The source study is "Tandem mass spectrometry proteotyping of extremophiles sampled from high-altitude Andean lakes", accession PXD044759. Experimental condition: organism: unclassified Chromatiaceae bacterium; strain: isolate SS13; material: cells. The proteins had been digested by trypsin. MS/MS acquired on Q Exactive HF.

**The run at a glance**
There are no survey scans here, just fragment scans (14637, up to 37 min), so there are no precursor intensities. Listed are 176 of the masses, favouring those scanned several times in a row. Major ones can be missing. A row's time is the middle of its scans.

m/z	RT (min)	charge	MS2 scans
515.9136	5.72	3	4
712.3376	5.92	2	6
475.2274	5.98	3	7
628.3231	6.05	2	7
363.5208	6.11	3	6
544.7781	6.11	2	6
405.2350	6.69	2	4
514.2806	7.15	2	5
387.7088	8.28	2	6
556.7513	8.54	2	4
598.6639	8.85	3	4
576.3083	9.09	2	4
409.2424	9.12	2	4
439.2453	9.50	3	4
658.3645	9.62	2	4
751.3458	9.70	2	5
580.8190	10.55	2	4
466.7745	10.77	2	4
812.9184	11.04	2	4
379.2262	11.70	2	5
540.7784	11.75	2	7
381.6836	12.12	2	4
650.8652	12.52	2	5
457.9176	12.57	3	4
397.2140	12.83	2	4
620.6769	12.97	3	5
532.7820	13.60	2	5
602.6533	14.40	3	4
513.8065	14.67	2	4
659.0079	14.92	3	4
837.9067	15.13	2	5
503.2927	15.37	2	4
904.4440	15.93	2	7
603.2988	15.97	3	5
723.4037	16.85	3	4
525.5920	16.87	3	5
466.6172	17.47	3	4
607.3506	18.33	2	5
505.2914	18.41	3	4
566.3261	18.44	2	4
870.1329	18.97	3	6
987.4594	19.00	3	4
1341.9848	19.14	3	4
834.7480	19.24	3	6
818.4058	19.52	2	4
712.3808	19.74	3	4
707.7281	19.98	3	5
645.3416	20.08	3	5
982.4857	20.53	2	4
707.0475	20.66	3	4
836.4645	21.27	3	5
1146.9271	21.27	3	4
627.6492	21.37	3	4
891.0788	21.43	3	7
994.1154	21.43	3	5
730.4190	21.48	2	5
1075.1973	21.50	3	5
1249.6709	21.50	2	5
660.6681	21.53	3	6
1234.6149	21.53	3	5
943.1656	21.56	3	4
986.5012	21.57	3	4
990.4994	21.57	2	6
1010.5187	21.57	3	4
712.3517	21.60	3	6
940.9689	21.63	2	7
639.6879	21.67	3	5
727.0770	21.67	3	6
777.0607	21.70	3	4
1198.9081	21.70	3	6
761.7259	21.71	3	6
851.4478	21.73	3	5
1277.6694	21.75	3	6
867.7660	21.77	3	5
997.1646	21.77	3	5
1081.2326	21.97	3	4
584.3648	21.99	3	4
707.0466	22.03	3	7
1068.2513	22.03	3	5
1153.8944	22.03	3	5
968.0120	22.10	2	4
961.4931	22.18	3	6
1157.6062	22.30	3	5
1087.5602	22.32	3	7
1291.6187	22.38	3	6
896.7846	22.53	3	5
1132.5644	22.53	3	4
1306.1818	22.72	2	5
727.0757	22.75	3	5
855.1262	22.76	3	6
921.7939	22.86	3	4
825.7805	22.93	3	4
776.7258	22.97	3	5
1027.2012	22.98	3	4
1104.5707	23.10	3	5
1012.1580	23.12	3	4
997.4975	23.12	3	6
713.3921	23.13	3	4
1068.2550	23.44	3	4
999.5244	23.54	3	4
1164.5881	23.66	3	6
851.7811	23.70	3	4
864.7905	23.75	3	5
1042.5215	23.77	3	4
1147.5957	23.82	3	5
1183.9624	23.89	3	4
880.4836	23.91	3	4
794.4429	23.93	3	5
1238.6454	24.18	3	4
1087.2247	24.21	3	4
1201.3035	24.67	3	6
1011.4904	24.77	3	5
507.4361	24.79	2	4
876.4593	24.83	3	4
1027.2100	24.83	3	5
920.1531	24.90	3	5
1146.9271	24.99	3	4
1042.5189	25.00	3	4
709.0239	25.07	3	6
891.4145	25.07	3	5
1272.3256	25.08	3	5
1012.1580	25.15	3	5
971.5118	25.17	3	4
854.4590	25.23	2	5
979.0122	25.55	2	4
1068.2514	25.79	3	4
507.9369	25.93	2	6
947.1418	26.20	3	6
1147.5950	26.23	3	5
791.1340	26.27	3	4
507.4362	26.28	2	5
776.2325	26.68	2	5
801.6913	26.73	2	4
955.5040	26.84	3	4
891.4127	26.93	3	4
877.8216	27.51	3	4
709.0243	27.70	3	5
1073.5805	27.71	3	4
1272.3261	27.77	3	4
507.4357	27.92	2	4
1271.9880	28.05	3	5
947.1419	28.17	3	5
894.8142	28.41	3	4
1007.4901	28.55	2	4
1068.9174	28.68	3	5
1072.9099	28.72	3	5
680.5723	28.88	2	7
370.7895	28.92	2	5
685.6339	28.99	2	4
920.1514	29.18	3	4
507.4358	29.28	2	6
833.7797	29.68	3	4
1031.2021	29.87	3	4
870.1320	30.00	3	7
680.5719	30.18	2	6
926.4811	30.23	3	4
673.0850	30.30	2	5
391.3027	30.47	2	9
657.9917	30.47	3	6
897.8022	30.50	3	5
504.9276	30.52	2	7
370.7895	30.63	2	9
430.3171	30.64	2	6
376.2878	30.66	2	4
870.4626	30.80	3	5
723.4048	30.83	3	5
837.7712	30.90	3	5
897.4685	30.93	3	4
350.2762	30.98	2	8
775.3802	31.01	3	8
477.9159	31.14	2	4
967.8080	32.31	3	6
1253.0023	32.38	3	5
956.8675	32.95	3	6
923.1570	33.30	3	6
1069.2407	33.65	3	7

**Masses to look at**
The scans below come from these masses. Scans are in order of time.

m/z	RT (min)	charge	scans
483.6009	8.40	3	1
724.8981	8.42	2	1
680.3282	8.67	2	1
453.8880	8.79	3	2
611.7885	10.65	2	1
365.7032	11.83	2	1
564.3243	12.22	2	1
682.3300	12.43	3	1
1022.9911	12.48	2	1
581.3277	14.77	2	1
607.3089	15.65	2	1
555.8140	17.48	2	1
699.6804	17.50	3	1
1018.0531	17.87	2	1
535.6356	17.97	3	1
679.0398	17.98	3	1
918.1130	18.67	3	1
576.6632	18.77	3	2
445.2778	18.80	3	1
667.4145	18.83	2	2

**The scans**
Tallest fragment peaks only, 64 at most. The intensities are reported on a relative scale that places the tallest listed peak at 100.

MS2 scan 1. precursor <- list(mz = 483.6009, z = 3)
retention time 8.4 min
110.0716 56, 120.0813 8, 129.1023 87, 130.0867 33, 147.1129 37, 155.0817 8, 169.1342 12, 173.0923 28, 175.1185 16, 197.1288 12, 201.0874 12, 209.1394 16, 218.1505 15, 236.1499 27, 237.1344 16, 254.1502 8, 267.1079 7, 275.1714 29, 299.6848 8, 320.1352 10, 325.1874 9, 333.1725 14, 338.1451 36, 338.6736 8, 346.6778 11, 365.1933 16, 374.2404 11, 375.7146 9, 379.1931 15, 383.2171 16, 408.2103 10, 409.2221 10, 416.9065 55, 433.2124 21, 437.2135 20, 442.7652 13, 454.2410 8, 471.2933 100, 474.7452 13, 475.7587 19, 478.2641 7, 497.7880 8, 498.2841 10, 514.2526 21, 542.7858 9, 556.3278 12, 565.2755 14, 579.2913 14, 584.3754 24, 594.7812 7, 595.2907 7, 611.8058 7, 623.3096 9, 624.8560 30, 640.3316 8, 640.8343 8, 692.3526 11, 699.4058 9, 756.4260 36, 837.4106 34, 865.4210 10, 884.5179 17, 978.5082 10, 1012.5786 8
Best candidate: EAHVQKGDIPVGAK
Conf.: 0.99
Marked peaks: 471.2933 = y5; 129.1023 = y1-H2O; 110.0716 = immonium H; 416.9065 = y12³⁺; 147.1129 = y1; 756.4260 = y8; 338.1451 = b3; 130.0867 = y1-NH3; 624.8560 = y12²⁺; 275.1714 = y3; 173.0923 = a2; 236.1499 = y5²⁺; 584.3754 = y6; 433.2124 = b8²⁺; 437.2135 = b4; 884.5179 = y9; 237.1344 = HV internal; 365.1933 = HVQ internal; 209.1394 = HV-CO internal; 218.1505 = y2; 565.2755 = b5; 442.7652 = y9²⁺; 556.3278 = y11²⁺; 169.1342 = PV-CO internal; 201.0874 = b2; 197.1288 = PV internal; 374.2404 = y4; 409.2221 = a4; 498.2841 = y10-NH3²⁺; 865.4210 = b8; 978.5082 = b9; 320.1352 = b3-H2O; 325.1874 = PVGA internal; 699.4058 = y7; 254.1502 = PVG internal; 497.7880 = y10-H2O²⁺; 1012.5786 = y10; 338.6736 = b6-NH3²⁺

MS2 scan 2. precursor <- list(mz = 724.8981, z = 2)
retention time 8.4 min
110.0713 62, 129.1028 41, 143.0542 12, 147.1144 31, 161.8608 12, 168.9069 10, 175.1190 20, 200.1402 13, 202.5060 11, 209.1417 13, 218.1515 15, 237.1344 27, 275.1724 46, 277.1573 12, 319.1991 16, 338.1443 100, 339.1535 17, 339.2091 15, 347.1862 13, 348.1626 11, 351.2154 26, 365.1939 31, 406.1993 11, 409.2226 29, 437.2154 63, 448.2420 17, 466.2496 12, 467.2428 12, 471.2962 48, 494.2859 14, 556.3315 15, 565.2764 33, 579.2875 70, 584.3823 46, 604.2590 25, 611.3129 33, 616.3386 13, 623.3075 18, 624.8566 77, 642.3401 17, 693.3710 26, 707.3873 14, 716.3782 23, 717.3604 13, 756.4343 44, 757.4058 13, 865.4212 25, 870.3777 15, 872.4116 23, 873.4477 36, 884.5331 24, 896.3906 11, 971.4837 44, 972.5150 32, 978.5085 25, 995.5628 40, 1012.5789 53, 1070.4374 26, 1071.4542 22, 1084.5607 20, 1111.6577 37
The same neutral mass as scan 1, in a different charge state and at about the same time. The peaks in common include that scan's y3, y5, y6, y8, y9, y10, y11²⁺ and y12²⁺.
Best candidate: EAHVQKGDIPVGAK
Conf.: 0.98
Marked peaks: 338.1443 = b3; 624.8566 = y12²⁺; 437.2154 = b4; 110.0713 = immonium H; 1012.5789 = y10; 471.2962 = y5; 275.1724 = y3; 584.3823 = y6; 756.4343 = y8; 129.1028 = y1-H2O; 995.5628 = y10-NH3; 1111.6577 = y11; 565.2764 = b5; 365.1939 = HVQ internal; 147.1144 = y1; 409.2226 = a4; 237.1344 = HV internal; 693.3710 = b6; 978.5085 = b9; 865.4212 = b8; 884.5331 = y9; 716.3782 = precursor-NH3²⁺; 218.1515 = y2; 556.3315 = y11²⁺; 200.1402 = y2-H2O; 616.3386 = y12-NH3²⁺; 209.1417 = HV-CO internal

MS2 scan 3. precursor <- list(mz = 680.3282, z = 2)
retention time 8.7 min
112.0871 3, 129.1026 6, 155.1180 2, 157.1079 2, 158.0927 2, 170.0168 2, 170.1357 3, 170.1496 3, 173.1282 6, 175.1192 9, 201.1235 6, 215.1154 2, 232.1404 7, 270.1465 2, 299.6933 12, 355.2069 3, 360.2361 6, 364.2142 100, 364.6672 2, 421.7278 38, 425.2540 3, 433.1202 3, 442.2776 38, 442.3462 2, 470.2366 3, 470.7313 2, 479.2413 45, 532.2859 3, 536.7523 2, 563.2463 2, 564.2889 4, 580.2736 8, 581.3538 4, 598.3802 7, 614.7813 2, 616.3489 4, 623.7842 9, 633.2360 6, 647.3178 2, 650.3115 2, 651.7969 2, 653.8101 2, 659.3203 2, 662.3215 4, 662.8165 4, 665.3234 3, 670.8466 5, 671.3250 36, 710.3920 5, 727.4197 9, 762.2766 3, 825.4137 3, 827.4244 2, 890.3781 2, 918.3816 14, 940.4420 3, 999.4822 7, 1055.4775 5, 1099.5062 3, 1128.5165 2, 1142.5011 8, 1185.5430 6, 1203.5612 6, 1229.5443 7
Best candidate: LSSDDDERPIGR
Conf.: 0.99
Marked peaks: 364.2142 = y6²⁺; 479.2413 = y8²⁺; 442.2776 = y4; 421.7278 = y7²⁺; 671.3250 = precursor-H2O²⁺; 918.3816 = b8; 623.7842 = y11²⁺; 175.1192 = y1; 727.4197 = y6; 1142.5011 = y10-NH3; 580.2736 = y10²⁺; 1229.5443 = y11-NH3; 598.3802 = y5; 232.1404 = y2; 201.1235 = b2; 1185.5430 = b11; 173.1282 = a2; 633.2360 = b6; 710.3920 = y6-NH3; 1055.4775 = y9-NH3; 581.3538 = y5-NH3; 355.2069 = y6-H2O²⁺; 825.4137 = y7-NH3; 425.2540 = y4-NH3; 433.1202 = SDDD internal; 470.2366 = y8-H2O²⁺; 940.4420 = y8-NH3; 762.2766 = b7; 112.0871 = immonium R-NH3; 1128.5165 = b10; 614.7813 = y11-H2O²⁺; 470.7313 = y8-NH3²⁺; 158.0927 = y1-NH3; 270.1465 = b3-H2O; 536.7523 = y9²⁺; 157.1079 = y1-H2O; 215.1154 = y2-NH3

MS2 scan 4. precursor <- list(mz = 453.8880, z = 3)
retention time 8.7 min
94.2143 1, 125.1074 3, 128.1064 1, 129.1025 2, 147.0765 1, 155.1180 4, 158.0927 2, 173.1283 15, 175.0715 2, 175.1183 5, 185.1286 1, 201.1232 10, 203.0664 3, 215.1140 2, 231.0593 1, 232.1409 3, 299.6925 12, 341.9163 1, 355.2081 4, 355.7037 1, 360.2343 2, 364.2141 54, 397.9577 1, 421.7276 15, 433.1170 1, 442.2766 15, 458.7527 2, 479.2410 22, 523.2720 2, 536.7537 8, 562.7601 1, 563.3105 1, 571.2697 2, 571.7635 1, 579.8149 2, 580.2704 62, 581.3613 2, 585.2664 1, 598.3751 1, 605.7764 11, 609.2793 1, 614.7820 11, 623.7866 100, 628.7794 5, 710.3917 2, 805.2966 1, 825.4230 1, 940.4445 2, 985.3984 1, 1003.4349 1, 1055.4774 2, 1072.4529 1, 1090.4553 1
Same neutral mass as scan 3, at another charge and at about the same time. Recurring here: scan 3's y4, y5, y6²⁺, y7²⁺, y8²⁺, y9²⁺, y10²⁺ and y11²⁺.
Best candidate: LSSDDDERPIGR
Conf.: 0.99
Marked peaks: 623.7866 = y11²⁺; 580.2704 = y10²⁺; 364.2141 = y6²⁺; 479.2410 = y8²⁺; 421.7276 = y7²⁺; 173.1283 = a2; 442.2766 = y4; 299.6925 = y5²⁺; 614.7820 = y11-H2O²⁺; 201.1232 = b2; 536.7537 = y9²⁺; 175.1183 = y1; 355.2081 = y6-H2O²⁺; 203.0664 = SD internal; 232.1409 = y2; 571.2697 = y10-H2O²⁺; 175.0715 = SS internal; 215.1140 = y2-NH3; 940.4445 = y8-NH3; 1055.4774 = y9-NH3; 710.3917 = y6-NH3; 158.0927 = y1-NH3; 825.4230 = y7-NH3; 433.1170 = SDDD internal; 147.0765 = SS-CO internal; 598.3751 = y5; 231.0593 = DD internal; 355.7037 = y6-NH3²⁺

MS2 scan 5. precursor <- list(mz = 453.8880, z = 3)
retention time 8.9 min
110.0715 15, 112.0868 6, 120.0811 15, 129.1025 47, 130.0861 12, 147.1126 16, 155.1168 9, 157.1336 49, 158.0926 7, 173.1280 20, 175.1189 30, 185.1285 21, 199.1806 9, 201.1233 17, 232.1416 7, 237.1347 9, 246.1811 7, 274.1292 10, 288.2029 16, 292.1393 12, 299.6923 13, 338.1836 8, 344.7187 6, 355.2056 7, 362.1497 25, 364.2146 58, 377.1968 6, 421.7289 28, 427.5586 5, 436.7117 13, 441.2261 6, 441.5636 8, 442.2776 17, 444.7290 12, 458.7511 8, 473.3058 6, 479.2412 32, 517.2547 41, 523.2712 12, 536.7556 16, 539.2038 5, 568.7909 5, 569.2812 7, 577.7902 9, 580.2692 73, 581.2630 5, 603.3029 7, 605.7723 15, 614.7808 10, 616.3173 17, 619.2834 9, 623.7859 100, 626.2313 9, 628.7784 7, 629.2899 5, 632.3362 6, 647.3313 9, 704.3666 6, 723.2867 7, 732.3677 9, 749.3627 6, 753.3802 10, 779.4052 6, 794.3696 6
The same precursor as scan 4 and at about the same time. The peaks in common include scan 4's y4, y5²⁺, y6²⁺, y7²⁺, y8²⁺, y9²⁺, y10²⁺ and y11²⁺.
Best candidate: LSSDDDERPIGR
Conf.: 0.99
Marked peaks: 623.7859 = y11²⁺; 580.2692 = y10²⁺; 364.2146 = y6²⁺; 479.2412 = y8²⁺; 175.1189 = y1; 421.7289 = y7²⁺; 173.1280 = a2; 201.1233 = b2; 442.2776 = y4; 536.7556 = y9²⁺; 299.6923 = y5²⁺; 614.7808 = y11-H2O²⁺; 355.2056 = y6-H2O²⁺; 158.0926 = y1-NH3; 232.1416 = y2; 112.0868 = immonium R-NH3

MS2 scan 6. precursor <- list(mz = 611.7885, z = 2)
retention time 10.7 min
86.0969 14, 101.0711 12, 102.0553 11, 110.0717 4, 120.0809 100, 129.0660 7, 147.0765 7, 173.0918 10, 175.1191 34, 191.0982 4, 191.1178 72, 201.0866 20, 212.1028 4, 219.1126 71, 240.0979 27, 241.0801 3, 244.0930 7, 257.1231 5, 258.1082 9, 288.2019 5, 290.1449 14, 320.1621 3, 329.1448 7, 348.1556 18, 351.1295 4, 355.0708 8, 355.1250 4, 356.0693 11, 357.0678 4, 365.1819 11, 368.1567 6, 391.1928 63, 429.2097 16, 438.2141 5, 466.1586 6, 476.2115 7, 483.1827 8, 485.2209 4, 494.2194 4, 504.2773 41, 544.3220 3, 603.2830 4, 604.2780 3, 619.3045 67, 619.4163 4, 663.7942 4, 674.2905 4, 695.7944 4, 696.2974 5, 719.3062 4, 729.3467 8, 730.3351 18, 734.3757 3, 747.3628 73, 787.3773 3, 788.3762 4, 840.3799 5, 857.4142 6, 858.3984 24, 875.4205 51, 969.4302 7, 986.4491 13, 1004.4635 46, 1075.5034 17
Best candidate: FAEQQDITDR
Conf.: 0.99
Marked peaks: 120.0809 = immonium F; 747.3628 = y6; 191.1178 = a2; 219.1126 = b2; 619.3045 = y5; 391.1928 = y3; 875.4205 = y7; 1004.4635 = y8; 504.2773 = y4; 175.1191 = y1; 240.0979 = EQ-H2O internal; 858.3984 = y7-NH3; 201.0866 = AE internal; 730.3351 = y6-NH3; 348.1556 = b3; 1075.5034 = y9; 429.2097 = y7-H2O²⁺; 86.0969 = immonium L/I; 290.1449 = y2; 986.4491 = y8-H2O; 101.0711 = immonium Q; 365.1819 = y6-H2O²⁺; 102.0553 = immonium E; 173.0918 = AE-CO internal; 258.1082 = EQ internal; 729.3467 = y6-H2O; 329.1448 = AEQ internal; 476.2115 = b4; 244.0930 = QD internal; 857.4142 = y7-H2O; 438.2141 = y7²⁺; 257.1231 = QQ internal; 719.3062 = b6; 494.2194 = y8-NH3²⁺; 320.1621 = a3; 604.2780 = b5

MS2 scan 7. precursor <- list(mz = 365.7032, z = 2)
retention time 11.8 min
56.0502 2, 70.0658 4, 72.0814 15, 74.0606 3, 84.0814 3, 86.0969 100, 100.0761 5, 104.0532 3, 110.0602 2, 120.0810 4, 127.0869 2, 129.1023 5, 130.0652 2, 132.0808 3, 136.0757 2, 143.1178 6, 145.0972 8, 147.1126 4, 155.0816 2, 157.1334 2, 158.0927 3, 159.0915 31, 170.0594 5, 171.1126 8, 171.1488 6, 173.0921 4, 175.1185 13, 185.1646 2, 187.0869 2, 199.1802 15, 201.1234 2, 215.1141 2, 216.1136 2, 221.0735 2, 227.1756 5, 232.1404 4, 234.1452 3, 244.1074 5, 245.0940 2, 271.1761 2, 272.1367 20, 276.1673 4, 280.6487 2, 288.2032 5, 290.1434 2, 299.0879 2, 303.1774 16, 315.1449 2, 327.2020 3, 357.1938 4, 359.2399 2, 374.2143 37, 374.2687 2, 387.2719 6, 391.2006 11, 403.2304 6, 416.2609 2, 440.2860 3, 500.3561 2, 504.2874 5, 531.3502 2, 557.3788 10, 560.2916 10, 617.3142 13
Best candidate: LGWAAGR
Conf.: 0.99
Marked peaks: 86.0969 = immonium L/I; 374.2143 = y4; 159.0915 = immonium W; 272.1367 = y5-NH3²⁺; 303.1774 = y3; 175.1185 = y1; 617.3142 = y6; 560.2916 = y5; 171.1126 = b2; 143.1178 = a2; 244.1074 = GW internal; 232.1404 = y2; 357.1938 = b3; 158.0927 = y1-NH3; 280.6487 = y5²⁺; 315.1449 = GWA internal; 216.1136 = GW-CO internal; 215.1141 = y2-NH3

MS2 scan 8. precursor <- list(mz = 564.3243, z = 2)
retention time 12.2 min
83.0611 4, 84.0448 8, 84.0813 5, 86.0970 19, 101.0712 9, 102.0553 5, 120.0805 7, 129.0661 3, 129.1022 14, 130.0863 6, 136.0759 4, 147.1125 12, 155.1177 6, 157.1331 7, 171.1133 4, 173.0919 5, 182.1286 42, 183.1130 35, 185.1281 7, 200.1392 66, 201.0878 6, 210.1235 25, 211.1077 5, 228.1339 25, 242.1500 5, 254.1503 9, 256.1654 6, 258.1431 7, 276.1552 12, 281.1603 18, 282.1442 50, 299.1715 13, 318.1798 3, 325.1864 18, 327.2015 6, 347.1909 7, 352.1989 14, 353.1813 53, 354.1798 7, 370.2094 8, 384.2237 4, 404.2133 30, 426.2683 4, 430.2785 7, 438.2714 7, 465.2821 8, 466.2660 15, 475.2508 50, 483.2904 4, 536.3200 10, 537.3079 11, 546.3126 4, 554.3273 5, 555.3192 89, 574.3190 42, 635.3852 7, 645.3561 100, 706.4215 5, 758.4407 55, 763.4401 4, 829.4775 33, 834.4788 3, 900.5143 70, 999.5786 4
Best candidate: QVAALAVAGAEK
Conf.: 0.99
Marked peaks: 645.3561 = y7; 555.3192 = precursor-H2O²⁺; 900.5143 = y10; 200.1392 = a2; 758.4407 = y8; 353.1813 = b4-NH3; 282.1442 = b3-NH3; 475.2508 = y5; 574.3190 = y6; 829.4775 = y9; 404.2133 = y4; 228.1339 = b2; 210.1235 = b2-H2O; 86.0970 = immonium L/I; 281.1603 = b3-H2O; 466.2660 = b5-NH3; 352.1989 = b4-H2O; 129.1022 = y1-H2O; 299.1715 = b3; 147.1125 = y1; 276.1552 = y2; 537.3079 = b6-NH3; 536.3200 = b6-H2O; 101.0712 = a1; 370.2094 = b4; 84.0448 = immonium E-H2O; 465.2821 = b5-H2O; 185.1281 = AL internal; 347.1909 = y3; 635.3852 = b7-H2O; 258.1431 = y2-H2O; 157.1331 = AL-CO internal; 327.2015 = AALA internal; 201.0878 = AE internal; 130.0863 = y1-NH3; 256.1654 = AAL internal; 84.0813 = immonium K-NH3; 173.0919 = AE-CO internal; 242.1500 = VAA internal; 554.3273 = b6; 102.0553 = immonium E; 211.1077 = b2-NH3; 706.4215 = b8-H2O; 171.1133 = VA internal; 763.4401 = b9-H2O; 999.5786 = y11; 483.2904 = b5; 834.4788 = b10-H2O; 129.0661 = AG internal

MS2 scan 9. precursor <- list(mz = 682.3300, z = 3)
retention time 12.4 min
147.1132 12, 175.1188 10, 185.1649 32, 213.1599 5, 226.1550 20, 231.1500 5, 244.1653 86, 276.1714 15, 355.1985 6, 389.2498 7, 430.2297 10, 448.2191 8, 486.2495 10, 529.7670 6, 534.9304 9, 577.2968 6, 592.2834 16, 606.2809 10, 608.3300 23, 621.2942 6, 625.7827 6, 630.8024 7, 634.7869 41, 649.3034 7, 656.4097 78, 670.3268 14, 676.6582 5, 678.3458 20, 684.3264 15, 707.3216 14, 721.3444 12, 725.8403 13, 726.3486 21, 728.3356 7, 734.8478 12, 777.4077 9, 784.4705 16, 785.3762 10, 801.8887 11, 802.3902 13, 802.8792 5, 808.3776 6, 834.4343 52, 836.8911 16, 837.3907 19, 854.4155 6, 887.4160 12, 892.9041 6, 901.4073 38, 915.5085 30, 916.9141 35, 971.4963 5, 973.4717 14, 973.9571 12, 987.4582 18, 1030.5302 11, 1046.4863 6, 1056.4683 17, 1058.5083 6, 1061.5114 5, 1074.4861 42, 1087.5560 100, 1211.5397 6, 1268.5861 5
Best candidate: VIDDARDMASHGVTFGEPK
Conf.: 0.99
Marked peaks: 244.1653 = y2; 834.4343 = y8; 1074.4861 = b10; 634.7869 = b12²⁺; 901.4073 = b17²⁺; 916.9141 = y17²⁺; 185.1649 = a2; 726.3486 = b14-H2O²⁺+i; 226.1550 = y2-H2O; 678.3458 = y6; 837.3907 = b16²⁺+i; 987.4582 = b9; 1056.4683 = b10-H2O; 836.8911 = b16²⁺; 684.3264 = b13²⁺; 973.4717 = y18²⁺; 725.8403 = b14-H2O²⁺; 802.3902 = y15²⁺+i; 147.1132 = y1; 734.8478 = b14²⁺; 801.8887 = y15²⁺; 606.2809 = b11²⁺; 785.3762 = b7; 486.2495 = y9²⁺; 430.2297 = y4; 777.4077 = y7; 630.8024 = y12²⁺; 649.3034 = y18³⁺; 355.1985 = y3-H2O; 1211.5397 = b11; 577.2968 = y5; 529.7670 = y10²⁺; 1046.4863 = a10; 808.3776 = b15²⁺; 892.9041 = b17-NH3²⁺; 625.7827 = b12-H2O²⁺; 213.1599 = b2; 676.6582 = precursor-NH3³⁺; 1268.5861 = b12; 971.4963 = y9

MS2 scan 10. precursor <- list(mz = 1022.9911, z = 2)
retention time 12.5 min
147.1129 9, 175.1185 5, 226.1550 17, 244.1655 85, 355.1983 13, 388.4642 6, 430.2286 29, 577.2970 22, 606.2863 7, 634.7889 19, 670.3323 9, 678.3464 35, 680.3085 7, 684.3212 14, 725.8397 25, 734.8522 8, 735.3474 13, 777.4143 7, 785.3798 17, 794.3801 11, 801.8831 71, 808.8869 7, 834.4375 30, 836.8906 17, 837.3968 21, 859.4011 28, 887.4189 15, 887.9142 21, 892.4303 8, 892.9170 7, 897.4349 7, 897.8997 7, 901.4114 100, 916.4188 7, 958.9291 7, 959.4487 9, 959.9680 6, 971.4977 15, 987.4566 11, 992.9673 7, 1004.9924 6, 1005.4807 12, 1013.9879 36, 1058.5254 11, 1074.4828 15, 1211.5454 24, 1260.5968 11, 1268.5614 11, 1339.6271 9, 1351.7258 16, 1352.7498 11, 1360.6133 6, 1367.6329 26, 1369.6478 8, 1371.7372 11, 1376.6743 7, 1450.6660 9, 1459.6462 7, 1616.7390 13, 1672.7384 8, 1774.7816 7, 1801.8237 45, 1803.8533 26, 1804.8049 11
Same neutral mass as scan 9, in a different charge state and at about the same time. Recurring here: that scan's y2, y4, y5, y6, y7, y8, y9 and y15²⁺.
Best candidate: VIDDARDMASHGVTFGEPK
Conf.: 0.99
Marked peaks: 901.4114 = b17²⁺; 244.1655 = y2; 801.8831 = y15²⁺; 1801.8237 = b17; 1013.9879 = precursor-H2O²⁺; 678.3464 = y6; 834.4375 = y8; 430.2286 = y4; 859.4011 = y16²⁺; 1367.6329 = b13; 725.8397 = b14-H2O²⁺; 1211.5454 = b11; 577.2970 = y5; 837.3968 = b16²⁺+i; 634.7889 = b12²⁺; 836.8906 = b16²⁺; 785.3798 = b7; 226.1550 = y2-H2O; 1074.4828 = b10; 971.4977 = y9; 684.3212 = b13²⁺; 355.1983 = y3-H2O; 735.3474 = b14²⁺+i; 987.4566 = b9; 1268.5614 = b12; 1260.5968 = y12; 1058.5254 = y10; 147.1129 = y1; 1450.6660 = b14-H2O; 734.8522 = b14²⁺; 916.4188 = b8; 777.4143 = y7

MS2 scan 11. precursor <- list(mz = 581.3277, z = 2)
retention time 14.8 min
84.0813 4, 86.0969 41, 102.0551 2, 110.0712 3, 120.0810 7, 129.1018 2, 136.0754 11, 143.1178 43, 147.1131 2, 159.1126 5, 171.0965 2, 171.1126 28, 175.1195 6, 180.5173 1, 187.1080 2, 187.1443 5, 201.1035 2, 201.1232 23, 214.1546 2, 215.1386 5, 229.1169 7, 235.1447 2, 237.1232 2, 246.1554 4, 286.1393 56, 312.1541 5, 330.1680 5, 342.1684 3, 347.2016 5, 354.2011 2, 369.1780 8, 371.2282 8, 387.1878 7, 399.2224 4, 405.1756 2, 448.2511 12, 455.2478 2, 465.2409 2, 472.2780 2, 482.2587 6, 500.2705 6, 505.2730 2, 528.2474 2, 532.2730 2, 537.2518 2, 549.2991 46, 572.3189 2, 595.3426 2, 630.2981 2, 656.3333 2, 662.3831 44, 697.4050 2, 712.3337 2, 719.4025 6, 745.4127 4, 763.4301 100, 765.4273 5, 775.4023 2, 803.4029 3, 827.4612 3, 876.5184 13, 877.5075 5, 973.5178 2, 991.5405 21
Best candidate: GLDITITTTAR
Conf.: 0.99
Marked peaks: 763.4301 = y7; 286.1393 = b3; 549.2991 = y5; 662.3831 = y6; 143.1178 = a2; 86.0969 = immonium L/I; 171.1126 = b2; 201.1232 = LD-CO internal; 991.5405 = y9; 876.5184 = y8; 448.2511 = y4; 371.2282 = a4; 229.1169 = LD internal; 175.1195 = y1; 482.2587 = b5-H2O; 500.2705 = b5; 215.1386 = IT internal; 330.1680 = DIT internal; 187.1443 = IT-CO internal; 347.2016 = y3; 312.1541 = DIT-H2O internal; 745.4127 = y7-H2O; 399.2224 = b4; 246.1554 = y2; 595.3426 = b6-H2O; 472.2780 = a5; 572.3189 = precursor-H2O²⁺; 532.2730 = y5-NH3

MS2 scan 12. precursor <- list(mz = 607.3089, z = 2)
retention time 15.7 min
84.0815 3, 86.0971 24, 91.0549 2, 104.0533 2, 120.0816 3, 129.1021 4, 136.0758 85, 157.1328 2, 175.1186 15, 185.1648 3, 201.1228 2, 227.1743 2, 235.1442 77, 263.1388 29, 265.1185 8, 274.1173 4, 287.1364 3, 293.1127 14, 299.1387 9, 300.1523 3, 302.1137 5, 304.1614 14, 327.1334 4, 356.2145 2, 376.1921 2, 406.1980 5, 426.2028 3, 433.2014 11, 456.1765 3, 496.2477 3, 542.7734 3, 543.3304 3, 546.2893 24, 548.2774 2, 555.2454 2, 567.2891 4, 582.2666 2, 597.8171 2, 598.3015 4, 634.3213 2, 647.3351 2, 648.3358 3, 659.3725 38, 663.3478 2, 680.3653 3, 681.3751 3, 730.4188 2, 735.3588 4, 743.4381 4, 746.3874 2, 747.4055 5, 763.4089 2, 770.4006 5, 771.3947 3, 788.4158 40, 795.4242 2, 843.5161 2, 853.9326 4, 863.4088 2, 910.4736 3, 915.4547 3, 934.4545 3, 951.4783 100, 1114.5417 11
Best candidate: VYYELLEER
Conf.: 0.99
Marked peaks: 951.4783 = y7; 136.0758 = immonium Y; 235.1442 = a2; 788.4158 = y6; 659.3725 = y5; 263.1388 = b2; 86.0971 = immonium L/I; 546.2893 = y4; 175.1186 = y1; 304.1614 = y2; 293.1127 = YE internal; 1114.5417 = y8; 433.2014 = y3; 299.1387 = YY-CO internal; 265.1185 = YE-CO internal; 770.4006 = y6-H2O; 406.1980 = YEL internal; 327.1334 = YY internal; 598.3015 = precursor-H2O²⁺; 456.1765 = YYE internal; 426.2028 = b3; 771.3947 = y6-NH3; 934.4545 = y7-NH3; 287.1364 = y2-NH3; 555.2454 = b4; 763.4089 = b6-H2O; 227.1743 = LL internal

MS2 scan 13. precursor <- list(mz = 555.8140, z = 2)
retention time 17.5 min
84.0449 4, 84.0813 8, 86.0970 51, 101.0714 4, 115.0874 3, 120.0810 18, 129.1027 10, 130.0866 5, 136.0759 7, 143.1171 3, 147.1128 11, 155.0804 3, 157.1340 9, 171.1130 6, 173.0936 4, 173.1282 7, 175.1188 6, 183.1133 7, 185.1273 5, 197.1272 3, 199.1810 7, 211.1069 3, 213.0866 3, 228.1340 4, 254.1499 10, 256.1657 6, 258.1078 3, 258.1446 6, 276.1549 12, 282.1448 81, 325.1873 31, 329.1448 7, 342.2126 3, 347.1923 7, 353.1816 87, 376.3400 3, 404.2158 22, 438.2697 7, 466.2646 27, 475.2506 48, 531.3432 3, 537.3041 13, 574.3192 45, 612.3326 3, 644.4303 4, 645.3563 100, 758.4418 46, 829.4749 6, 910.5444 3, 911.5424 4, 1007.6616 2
Relative to scan 8, the neutral mass is about 17.02 Da lighter. The peaks in common include scan 8's y2, y3, y4, y5, y6, y7, y8 and y9. Shifted by that mass: that scan's b2 to 211.1069, b3 to 282.1448, b4 to 353.1816, b5 to 466.2646, b6 to 537.3041.
Best candidate: (pyro)-QVAALAVAGAEK
Conf.: 0.99
Marked peaks: 645.3563 = y7; 353.1816 = b4; 282.1448 = b3; 86.0970 = immonium L/I; 475.2506 = y5; 758.4418 = y8; 574.3192 = y6; 325.1873 = a4; 466.2646 = b5; 404.2158 = y4; 537.3041 = b6; 276.1549 = y2; 147.1128 = y1; 254.1499 = a3; 129.1027 = y1-H2O; 157.1340 = AL-CO internal; 84.0813 = immonium K-NH3; 347.1923 = y3; 438.2697 = a5; 183.1133 = a2; 329.1448 = AGAE internal; 258.1446 = y2-H2O; 829.4749 = y9; 256.1657 = AAL internal; 171.1130 = VA internal; 185.1273 = AL internal; 130.0866 = y1-NH3; 228.1340 = VAG internal; 84.0449 = a1; 101.0714 = immonium Q; 143.1171 = VA-CO internal; 211.1069 = b2; 258.1078 = GAE internal

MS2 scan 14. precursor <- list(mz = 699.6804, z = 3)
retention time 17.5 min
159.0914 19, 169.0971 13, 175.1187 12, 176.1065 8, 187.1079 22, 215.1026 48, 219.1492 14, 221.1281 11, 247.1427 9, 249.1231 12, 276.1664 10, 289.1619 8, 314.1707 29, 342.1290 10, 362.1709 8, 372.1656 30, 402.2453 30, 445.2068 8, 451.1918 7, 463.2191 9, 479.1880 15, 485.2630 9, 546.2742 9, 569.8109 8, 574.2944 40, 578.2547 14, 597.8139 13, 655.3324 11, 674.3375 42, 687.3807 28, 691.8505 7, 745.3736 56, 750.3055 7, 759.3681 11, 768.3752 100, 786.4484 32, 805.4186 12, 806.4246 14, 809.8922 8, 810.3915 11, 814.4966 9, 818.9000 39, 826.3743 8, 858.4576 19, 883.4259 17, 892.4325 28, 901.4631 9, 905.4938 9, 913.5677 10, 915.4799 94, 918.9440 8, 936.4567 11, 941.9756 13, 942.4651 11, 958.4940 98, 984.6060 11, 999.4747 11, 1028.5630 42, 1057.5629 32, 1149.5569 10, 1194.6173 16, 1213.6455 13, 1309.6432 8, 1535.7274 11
Best candidate: VDVFTPEDHVGDVIGDLNR
Conf.: 0.99
Marked peaks: 768.3752 = y14²⁺; 958.4940 = y9; 215.1026 = b2; 574.2944 = y5; 818.9000 = y15²⁺; 1057.5629 = y10; 786.4484 = y7; 402.2453 = y3; 314.1707 = b3; 892.4325 = y16²⁺; 687.3807 = y6; 187.1079 = a2; 883.4259 = y16-H2O²⁺; 1194.6173 = y11; 479.1880 = PEDH internal; 578.2547 = PEDHV internal; 219.1492 = VF-CO internal; 597.8139 = y11²⁺; 941.9756 = y17²⁺; 175.1187 = y1; 249.1231 = FT internal; 221.1281 = FT-CO internal; 759.3681 = y14-H2O²⁺; 655.3324 = y12²⁺; 810.3915 = y15-NH3²⁺; 999.4747 = y18²⁺; 342.1290 = PED internal; 463.2191 = DVFT internal; 247.1427 = VF internal; 289.1619 = y2; 1309.6432 = y12; 809.8922 = y15-H2O²⁺; 362.1709 = DVF internal

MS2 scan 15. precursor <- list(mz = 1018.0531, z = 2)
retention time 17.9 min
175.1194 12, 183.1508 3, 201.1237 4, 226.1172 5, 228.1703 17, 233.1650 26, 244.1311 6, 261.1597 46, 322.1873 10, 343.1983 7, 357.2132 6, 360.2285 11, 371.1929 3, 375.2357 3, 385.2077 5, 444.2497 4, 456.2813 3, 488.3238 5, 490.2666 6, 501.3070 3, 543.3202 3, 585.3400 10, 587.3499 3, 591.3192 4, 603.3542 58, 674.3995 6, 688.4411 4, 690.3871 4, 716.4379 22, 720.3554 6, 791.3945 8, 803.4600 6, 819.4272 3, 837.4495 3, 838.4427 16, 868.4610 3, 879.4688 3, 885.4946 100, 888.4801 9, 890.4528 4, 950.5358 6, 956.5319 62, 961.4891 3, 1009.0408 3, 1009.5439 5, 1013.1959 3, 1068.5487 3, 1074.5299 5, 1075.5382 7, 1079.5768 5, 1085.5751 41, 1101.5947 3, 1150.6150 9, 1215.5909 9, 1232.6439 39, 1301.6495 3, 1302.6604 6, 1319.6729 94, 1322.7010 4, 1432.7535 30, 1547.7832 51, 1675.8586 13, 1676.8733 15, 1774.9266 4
Best candidate: IFVKDISFEAPNAPAIFR
Conf.: 0.99
Marked peaks: 885.4946 = y8; 1319.6729 = y12; 956.5319 = y9; 603.3542 = b5; 1547.7832 = y14; 261.1597 = b2; 1085.5751 = y10; 1232.6439 = y11; 1432.7535 = b13; 233.1650 = a2; 716.4379 = b6; 228.1703 = VK internal; 838.4427 = y15²⁺; 175.1194 = y1; 360.2285 = b3; 585.3400 = b5-H2O; 322.1873 = y2; 1150.6150 = b10; 343.1983 = VKD internal; 950.5358 = b8; 674.3995 = y6; 244.1311 = KD internal; 803.4600 = b7; 357.2132 = KDI internal; 490.2666 = FVKD internal; 1302.6604 = y12-NH3; 1009.5439 = precursor-NH3²⁺; 1079.5768 = b9; 488.3238 = b4; 688.4411 = a6; 201.1237 = IS internal; 868.4610 = y8-NH3; 456.2813 = VKDI internal; 879.4688 = y16-NH3²⁺; 1009.0408 = precursor-H2O²⁺; 1068.5487 = y10-NH3

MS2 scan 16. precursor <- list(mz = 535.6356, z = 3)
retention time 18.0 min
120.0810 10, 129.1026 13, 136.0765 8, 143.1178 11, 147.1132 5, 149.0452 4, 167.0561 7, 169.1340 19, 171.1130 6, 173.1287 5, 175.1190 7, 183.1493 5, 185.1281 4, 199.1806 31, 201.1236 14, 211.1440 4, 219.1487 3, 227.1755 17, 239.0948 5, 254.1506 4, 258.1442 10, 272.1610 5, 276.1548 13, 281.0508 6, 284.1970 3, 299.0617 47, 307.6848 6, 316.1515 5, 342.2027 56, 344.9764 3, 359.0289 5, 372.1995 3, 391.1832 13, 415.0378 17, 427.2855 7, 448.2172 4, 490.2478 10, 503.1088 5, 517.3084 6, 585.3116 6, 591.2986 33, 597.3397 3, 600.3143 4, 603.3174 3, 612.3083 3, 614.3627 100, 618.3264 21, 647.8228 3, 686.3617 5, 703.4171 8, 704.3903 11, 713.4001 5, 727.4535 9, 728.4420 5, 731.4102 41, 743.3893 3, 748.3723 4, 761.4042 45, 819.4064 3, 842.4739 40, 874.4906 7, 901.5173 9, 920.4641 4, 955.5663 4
Best candidate: KFGDLGLLGITVDEK
Conf.: 0.99
Marked peaks: 761.4042 = y7; 731.4102 = b7; 591.2986 = y5; 618.3264 = b6; 276.1548 = y2; 129.1026 = y1-H2O; 391.1832 = y3; 704.3903 = y6; 490.2478 = y4; 120.0810 = immonium F; 258.1442 = y2-H2O; 901.5173 = b9; 703.4171 = a7; 874.4906 = y8; 713.4001 = b7-H2O; 316.1515 = TVD internal; 147.1132 = y1; 272.1610 = GIT internal; 254.1506 = GIT-H2O internal; 448.2172 = b4; 600.3143 = b6-H2O; 284.1970 = LGL internal; 372.1995 = y7-H2O²⁺; 743.3893 = y7-H2O

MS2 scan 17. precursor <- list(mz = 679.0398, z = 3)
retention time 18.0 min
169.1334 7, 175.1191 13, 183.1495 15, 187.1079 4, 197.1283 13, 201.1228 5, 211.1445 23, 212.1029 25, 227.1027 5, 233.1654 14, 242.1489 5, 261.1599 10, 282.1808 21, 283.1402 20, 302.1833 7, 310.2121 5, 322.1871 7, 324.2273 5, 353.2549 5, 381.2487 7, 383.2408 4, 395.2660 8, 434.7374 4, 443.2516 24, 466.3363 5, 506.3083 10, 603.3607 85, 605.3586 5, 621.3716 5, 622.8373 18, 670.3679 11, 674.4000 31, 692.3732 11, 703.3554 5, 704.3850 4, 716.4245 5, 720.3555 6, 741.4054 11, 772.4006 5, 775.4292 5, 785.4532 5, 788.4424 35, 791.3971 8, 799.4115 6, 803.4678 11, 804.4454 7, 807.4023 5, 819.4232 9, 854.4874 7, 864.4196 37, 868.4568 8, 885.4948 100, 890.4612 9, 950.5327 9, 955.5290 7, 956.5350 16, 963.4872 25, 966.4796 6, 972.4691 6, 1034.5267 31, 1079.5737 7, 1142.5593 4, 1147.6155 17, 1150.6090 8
Same neutral mass as scan 15, at another charge and at about the same time. The peaks in common include that scan's b8, b9, b10, y1, y2, y6, y8 and y9.
Best candidate: IFVKDISFEAPNAPAIFR
Conf.: 0.99
Marked peaks: 885.4948 = y8; 788.4424 = y7; 674.4000 = y6; 212.1029 = PN internal; 443.2516 = y8²⁺; 282.1808 = PAI internal; 283.1402 = APN internal; 956.5350 = y9; 233.1654 = a2; 175.1191 = y1; 803.4678 = b7; 261.1599 = b2; 506.3083 = y4; 950.5327 = b8; 1150.6090 = b10; 1079.5737 = b9; 322.1871 = y2; 785.4532 = b7-H2O; 201.1228 = IS internal; 434.7374 = y8-NH3²⁺
Probable co-eluting peptide: VPVLPESVADATIATWHVK, charge 3, m/z 678.37; its peaks: 197.1283 = b2; 383.2408 = y3; 670.3679 = y5; 741.4054 = y6; 854.4874 = y7

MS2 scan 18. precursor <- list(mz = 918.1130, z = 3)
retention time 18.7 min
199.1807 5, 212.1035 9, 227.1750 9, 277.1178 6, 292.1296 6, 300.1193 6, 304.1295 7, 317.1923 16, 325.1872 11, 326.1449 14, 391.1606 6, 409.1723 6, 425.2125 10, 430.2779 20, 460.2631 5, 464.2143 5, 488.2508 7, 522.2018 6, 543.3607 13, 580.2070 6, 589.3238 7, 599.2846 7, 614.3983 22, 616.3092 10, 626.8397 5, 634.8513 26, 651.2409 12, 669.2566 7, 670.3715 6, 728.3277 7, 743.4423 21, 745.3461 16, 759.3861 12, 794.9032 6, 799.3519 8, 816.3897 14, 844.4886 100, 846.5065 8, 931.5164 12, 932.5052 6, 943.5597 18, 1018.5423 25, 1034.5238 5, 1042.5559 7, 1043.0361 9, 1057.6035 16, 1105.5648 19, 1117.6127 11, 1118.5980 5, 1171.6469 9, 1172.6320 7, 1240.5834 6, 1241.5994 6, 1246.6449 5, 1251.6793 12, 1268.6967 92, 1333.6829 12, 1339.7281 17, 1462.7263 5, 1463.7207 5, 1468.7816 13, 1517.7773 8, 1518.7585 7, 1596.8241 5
Best candidate: ASYSMEPLNYQEAPNNVTEAIIAAR
Conf.: 0.99
Marked peaks: 844.4886 = y8; 1268.6967 = y12; 634.8513 = y12²⁺; 614.3983 = y6; 743.4423 = y7; 430.2779 = y4; 943.5597 = y9; 1339.7281 = y13; 1057.6035 = y10; 317.1923 = y3; 326.1449 = PNN internal; 543.3607 = y5; 1468.7816 = y14; 1251.6793 = y12-NH3; 651.2409 = b6-H2O; 325.1872 = PLN internal; 425.2125 = PNNV internal; 616.3092 = PLNYQ internal; 212.1035 = PN internal; 1171.6469 = y11; 227.1750 = II internal; 304.1295 = b3-H2O; 488.2508 = PLNY internal; 669.2566 = b6; 670.3715 = y13²⁺; 409.1723 = b4; 522.2018 = b5-H2O; 391.1606 = b4-H2O; 292.1296 = YQ internal; 199.1807 = II-CO internal; 1596.8241 = y15

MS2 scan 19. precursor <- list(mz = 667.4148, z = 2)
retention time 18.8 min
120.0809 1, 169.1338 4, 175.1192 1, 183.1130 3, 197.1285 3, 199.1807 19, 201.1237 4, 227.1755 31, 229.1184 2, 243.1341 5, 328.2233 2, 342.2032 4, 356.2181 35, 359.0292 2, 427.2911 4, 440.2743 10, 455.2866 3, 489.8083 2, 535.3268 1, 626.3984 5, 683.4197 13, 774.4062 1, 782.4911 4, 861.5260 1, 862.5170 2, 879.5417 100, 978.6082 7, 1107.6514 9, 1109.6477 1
Best candidate: ILEVPVGPALLGR
Conf.: 0.99
Marked peaks: 879.5417 = y9; 356.2181 = b3; 227.1755 = b2; 199.1807 = a2; 683.4197 = y7; 440.2743 = y9²⁺; 1107.6514 = y11; 978.6082 = y10; 243.1341 = LE internal; 626.3984 = y6; 342.2032 = LEV internal; 782.4911 = y8; 201.1237 = EV-CO internal; 169.1338 = VP-CO internal; 427.2911 = a4; 197.1285 = VP internal; 455.2866 = b4; 489.8083 = y10²⁺; 862.5170 = y9-NH3; 229.1184 = EV internal; 328.2233 = a3; 535.3268 = PVGPAL internal; 175.1192 = y1

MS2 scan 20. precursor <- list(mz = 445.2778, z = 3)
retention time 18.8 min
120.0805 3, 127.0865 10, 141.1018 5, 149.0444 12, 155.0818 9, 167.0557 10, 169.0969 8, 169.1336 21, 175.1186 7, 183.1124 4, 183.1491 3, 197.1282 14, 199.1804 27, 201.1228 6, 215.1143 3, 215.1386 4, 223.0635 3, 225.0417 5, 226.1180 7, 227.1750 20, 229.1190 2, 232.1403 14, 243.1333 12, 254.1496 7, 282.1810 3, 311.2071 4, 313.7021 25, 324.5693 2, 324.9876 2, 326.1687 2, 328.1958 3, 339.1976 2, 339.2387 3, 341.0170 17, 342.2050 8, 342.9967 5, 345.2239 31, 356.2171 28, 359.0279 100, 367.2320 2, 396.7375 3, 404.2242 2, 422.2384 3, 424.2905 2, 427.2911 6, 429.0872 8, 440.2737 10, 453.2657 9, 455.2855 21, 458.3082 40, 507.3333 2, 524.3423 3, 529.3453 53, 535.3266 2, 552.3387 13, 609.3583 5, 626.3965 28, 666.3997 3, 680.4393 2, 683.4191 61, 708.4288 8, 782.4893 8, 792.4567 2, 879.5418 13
Same neutral mass as scan 19, at another charge and at about the same time. The peaks in common include that scan's b3, b4, y1, y6, y7, y8, y9 and y9²⁺.
Best candidate: ILEVPVGPALLGR
Conf.: 0.99
Marked peaks: 683.4191 = y7; 529.3453 = y5; 458.3082 = y4; 345.2239 = y3; 626.3965 = y6; 356.2171 = b3; 199.1804 = a2; 313.7021 = y6²⁺; 455.2855 = b4; 169.1336 = VP-CO internal; 227.1750 = b2; 197.1282 = VP internal; 232.1403 = y2; 879.5418 = y9; 552.3387 = b5; 243.1333 = LE internal; 440.2737 = y9²⁺; 127.0865 = GP-CO internal; 155.0818 = GP internal; 782.4893 = y8; 342.2050 = LEV internal; 708.4288 = b7; 169.0969 = PA internal; 175.1186 = y1; 226.1180 = GPA internal; 254.1496 = PVG internal; 427.2911 = a4; 201.1228 = EV-CO internal; 141.1018 = PA-CO internal; 215.1386 = LE-CO internal; 215.1143 = y2-NH3; 282.1810 = PAL internal; 524.3423 = a5; 422.2384 = PVGPA internal; 328.1958 = y3-NH3; 535.3266 = PVGPAL internal; 326.1687 = EVP internal; 229.1190 = EV internal

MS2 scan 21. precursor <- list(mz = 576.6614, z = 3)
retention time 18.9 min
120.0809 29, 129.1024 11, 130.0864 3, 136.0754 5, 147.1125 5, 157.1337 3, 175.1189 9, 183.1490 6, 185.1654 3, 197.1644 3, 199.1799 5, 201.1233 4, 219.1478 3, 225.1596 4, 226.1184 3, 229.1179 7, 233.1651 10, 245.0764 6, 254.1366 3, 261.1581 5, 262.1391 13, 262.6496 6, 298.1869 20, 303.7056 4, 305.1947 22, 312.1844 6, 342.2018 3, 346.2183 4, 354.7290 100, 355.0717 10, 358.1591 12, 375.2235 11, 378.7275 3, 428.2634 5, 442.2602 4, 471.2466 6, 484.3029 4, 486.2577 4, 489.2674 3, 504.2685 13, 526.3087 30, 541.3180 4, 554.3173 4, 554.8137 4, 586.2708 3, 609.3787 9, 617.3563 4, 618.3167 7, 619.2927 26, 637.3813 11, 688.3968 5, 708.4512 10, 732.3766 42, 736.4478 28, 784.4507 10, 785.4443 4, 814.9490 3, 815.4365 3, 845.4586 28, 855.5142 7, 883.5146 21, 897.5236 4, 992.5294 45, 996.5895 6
Best candidate: VGVRNPLFLLDEIDK
Conf.: 0.99
Marked peaks: 992.5294 = y8; 732.3766 = y6; 526.3087 = b5; 120.0809 = immonium F; 845.4586 = y7; 736.4478 = b7; 619.2927 = y5; 883.5146 = b8; 504.2685 = y4; 262.1391 = y2; 358.1591 = LDE internal; 129.1024 = a2; 375.2235 = y3; 233.1651 = LF-CO internal; 708.4512 = a7; 855.5142 = a8; 229.1179 = LD internal; 312.1844 = b6²⁺; 471.2466 = LLDE internal; 245.0764 = DE internal; 996.5895 = b9; 147.1125 = y1; 261.1581 = LF internal; 201.1233 = LD-CO internal; 442.2602 = b8²⁺; 486.2577 = y4-H2O; 489.2674 = FLLD internal; 814.9490 = y14²⁺; 130.0864 = y1-NH3; 342.2018 = LLD internal

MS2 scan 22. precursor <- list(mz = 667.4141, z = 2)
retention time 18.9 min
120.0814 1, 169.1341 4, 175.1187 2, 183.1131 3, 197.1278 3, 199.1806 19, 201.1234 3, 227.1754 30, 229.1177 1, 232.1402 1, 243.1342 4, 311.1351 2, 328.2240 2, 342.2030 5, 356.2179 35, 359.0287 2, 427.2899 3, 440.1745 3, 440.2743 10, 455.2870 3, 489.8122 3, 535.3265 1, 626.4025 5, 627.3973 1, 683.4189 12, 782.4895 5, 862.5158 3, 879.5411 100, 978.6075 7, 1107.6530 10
Same precursor as scan 19 and at about the same time. Recurring here: scan 19's y6, y7, y8, y9, y9²⁺, y10, y10²⁺ and y11.
Best candidate: ILEVPVGPALLGR
Conf.: 0.99
Marked peaks: 879.5411 = y9; 356.2179 = b3; 227.1754 = b2; 199.1806 = a2; 683.4189 = y7; 1107.6530 = y11; 440.2743 = y9²⁺; 978.6075 = y10; 342.2030 = LEV internal; 782.4895 = y8; 626.4025 = y6; 243.1342 = LE internal; 169.1341 = VP-CO internal; 201.1234 = EV-CO internal; 455.2870 = b4; 197.1278 = VP internal; 489.8122 = y10²⁺; 427.2899 = a4; 862.5158 = y9-NH3; 328.2240 = a3; 175.1187 = y1; 232.1402 = y2; 229.1177 = EV internal; 535.3265 = PVGPAL internal

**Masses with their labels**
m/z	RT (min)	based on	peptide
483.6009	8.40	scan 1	EAHVQKGDIPVGAK
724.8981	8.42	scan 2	EAHVQKGDIPVGAK
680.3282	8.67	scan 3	LSSDDDERPIGR
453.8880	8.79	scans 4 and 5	LSSDDDERPIGR
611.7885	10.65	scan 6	FAEQQDITDR
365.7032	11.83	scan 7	LGWAAGR
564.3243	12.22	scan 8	QVAALAVAGAEK
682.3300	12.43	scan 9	VIDDARDMASHGVTFGEPK
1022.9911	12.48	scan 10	VIDDARDMASHGVTFGEPK
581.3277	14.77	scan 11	GLDITITTTAR
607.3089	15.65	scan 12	VYYELLEER
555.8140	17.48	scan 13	(pyro)-QVAALAVAGAEK
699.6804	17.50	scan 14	VDVFTPEDHVGDVIGDLNR
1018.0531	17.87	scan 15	IFVKDISFEAPNAPAIFR
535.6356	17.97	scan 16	KFGDLGLLGITVDEK
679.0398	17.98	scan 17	IFVKDISFEAPNAPAIFR
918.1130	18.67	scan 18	ASYSMEPLNYQEAPNNVTEAIIAAR
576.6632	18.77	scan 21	VGVRNPLFLLDEIDK
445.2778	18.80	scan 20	ILEVPVGPALLGR
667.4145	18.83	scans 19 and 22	ILEVPVGPALLGR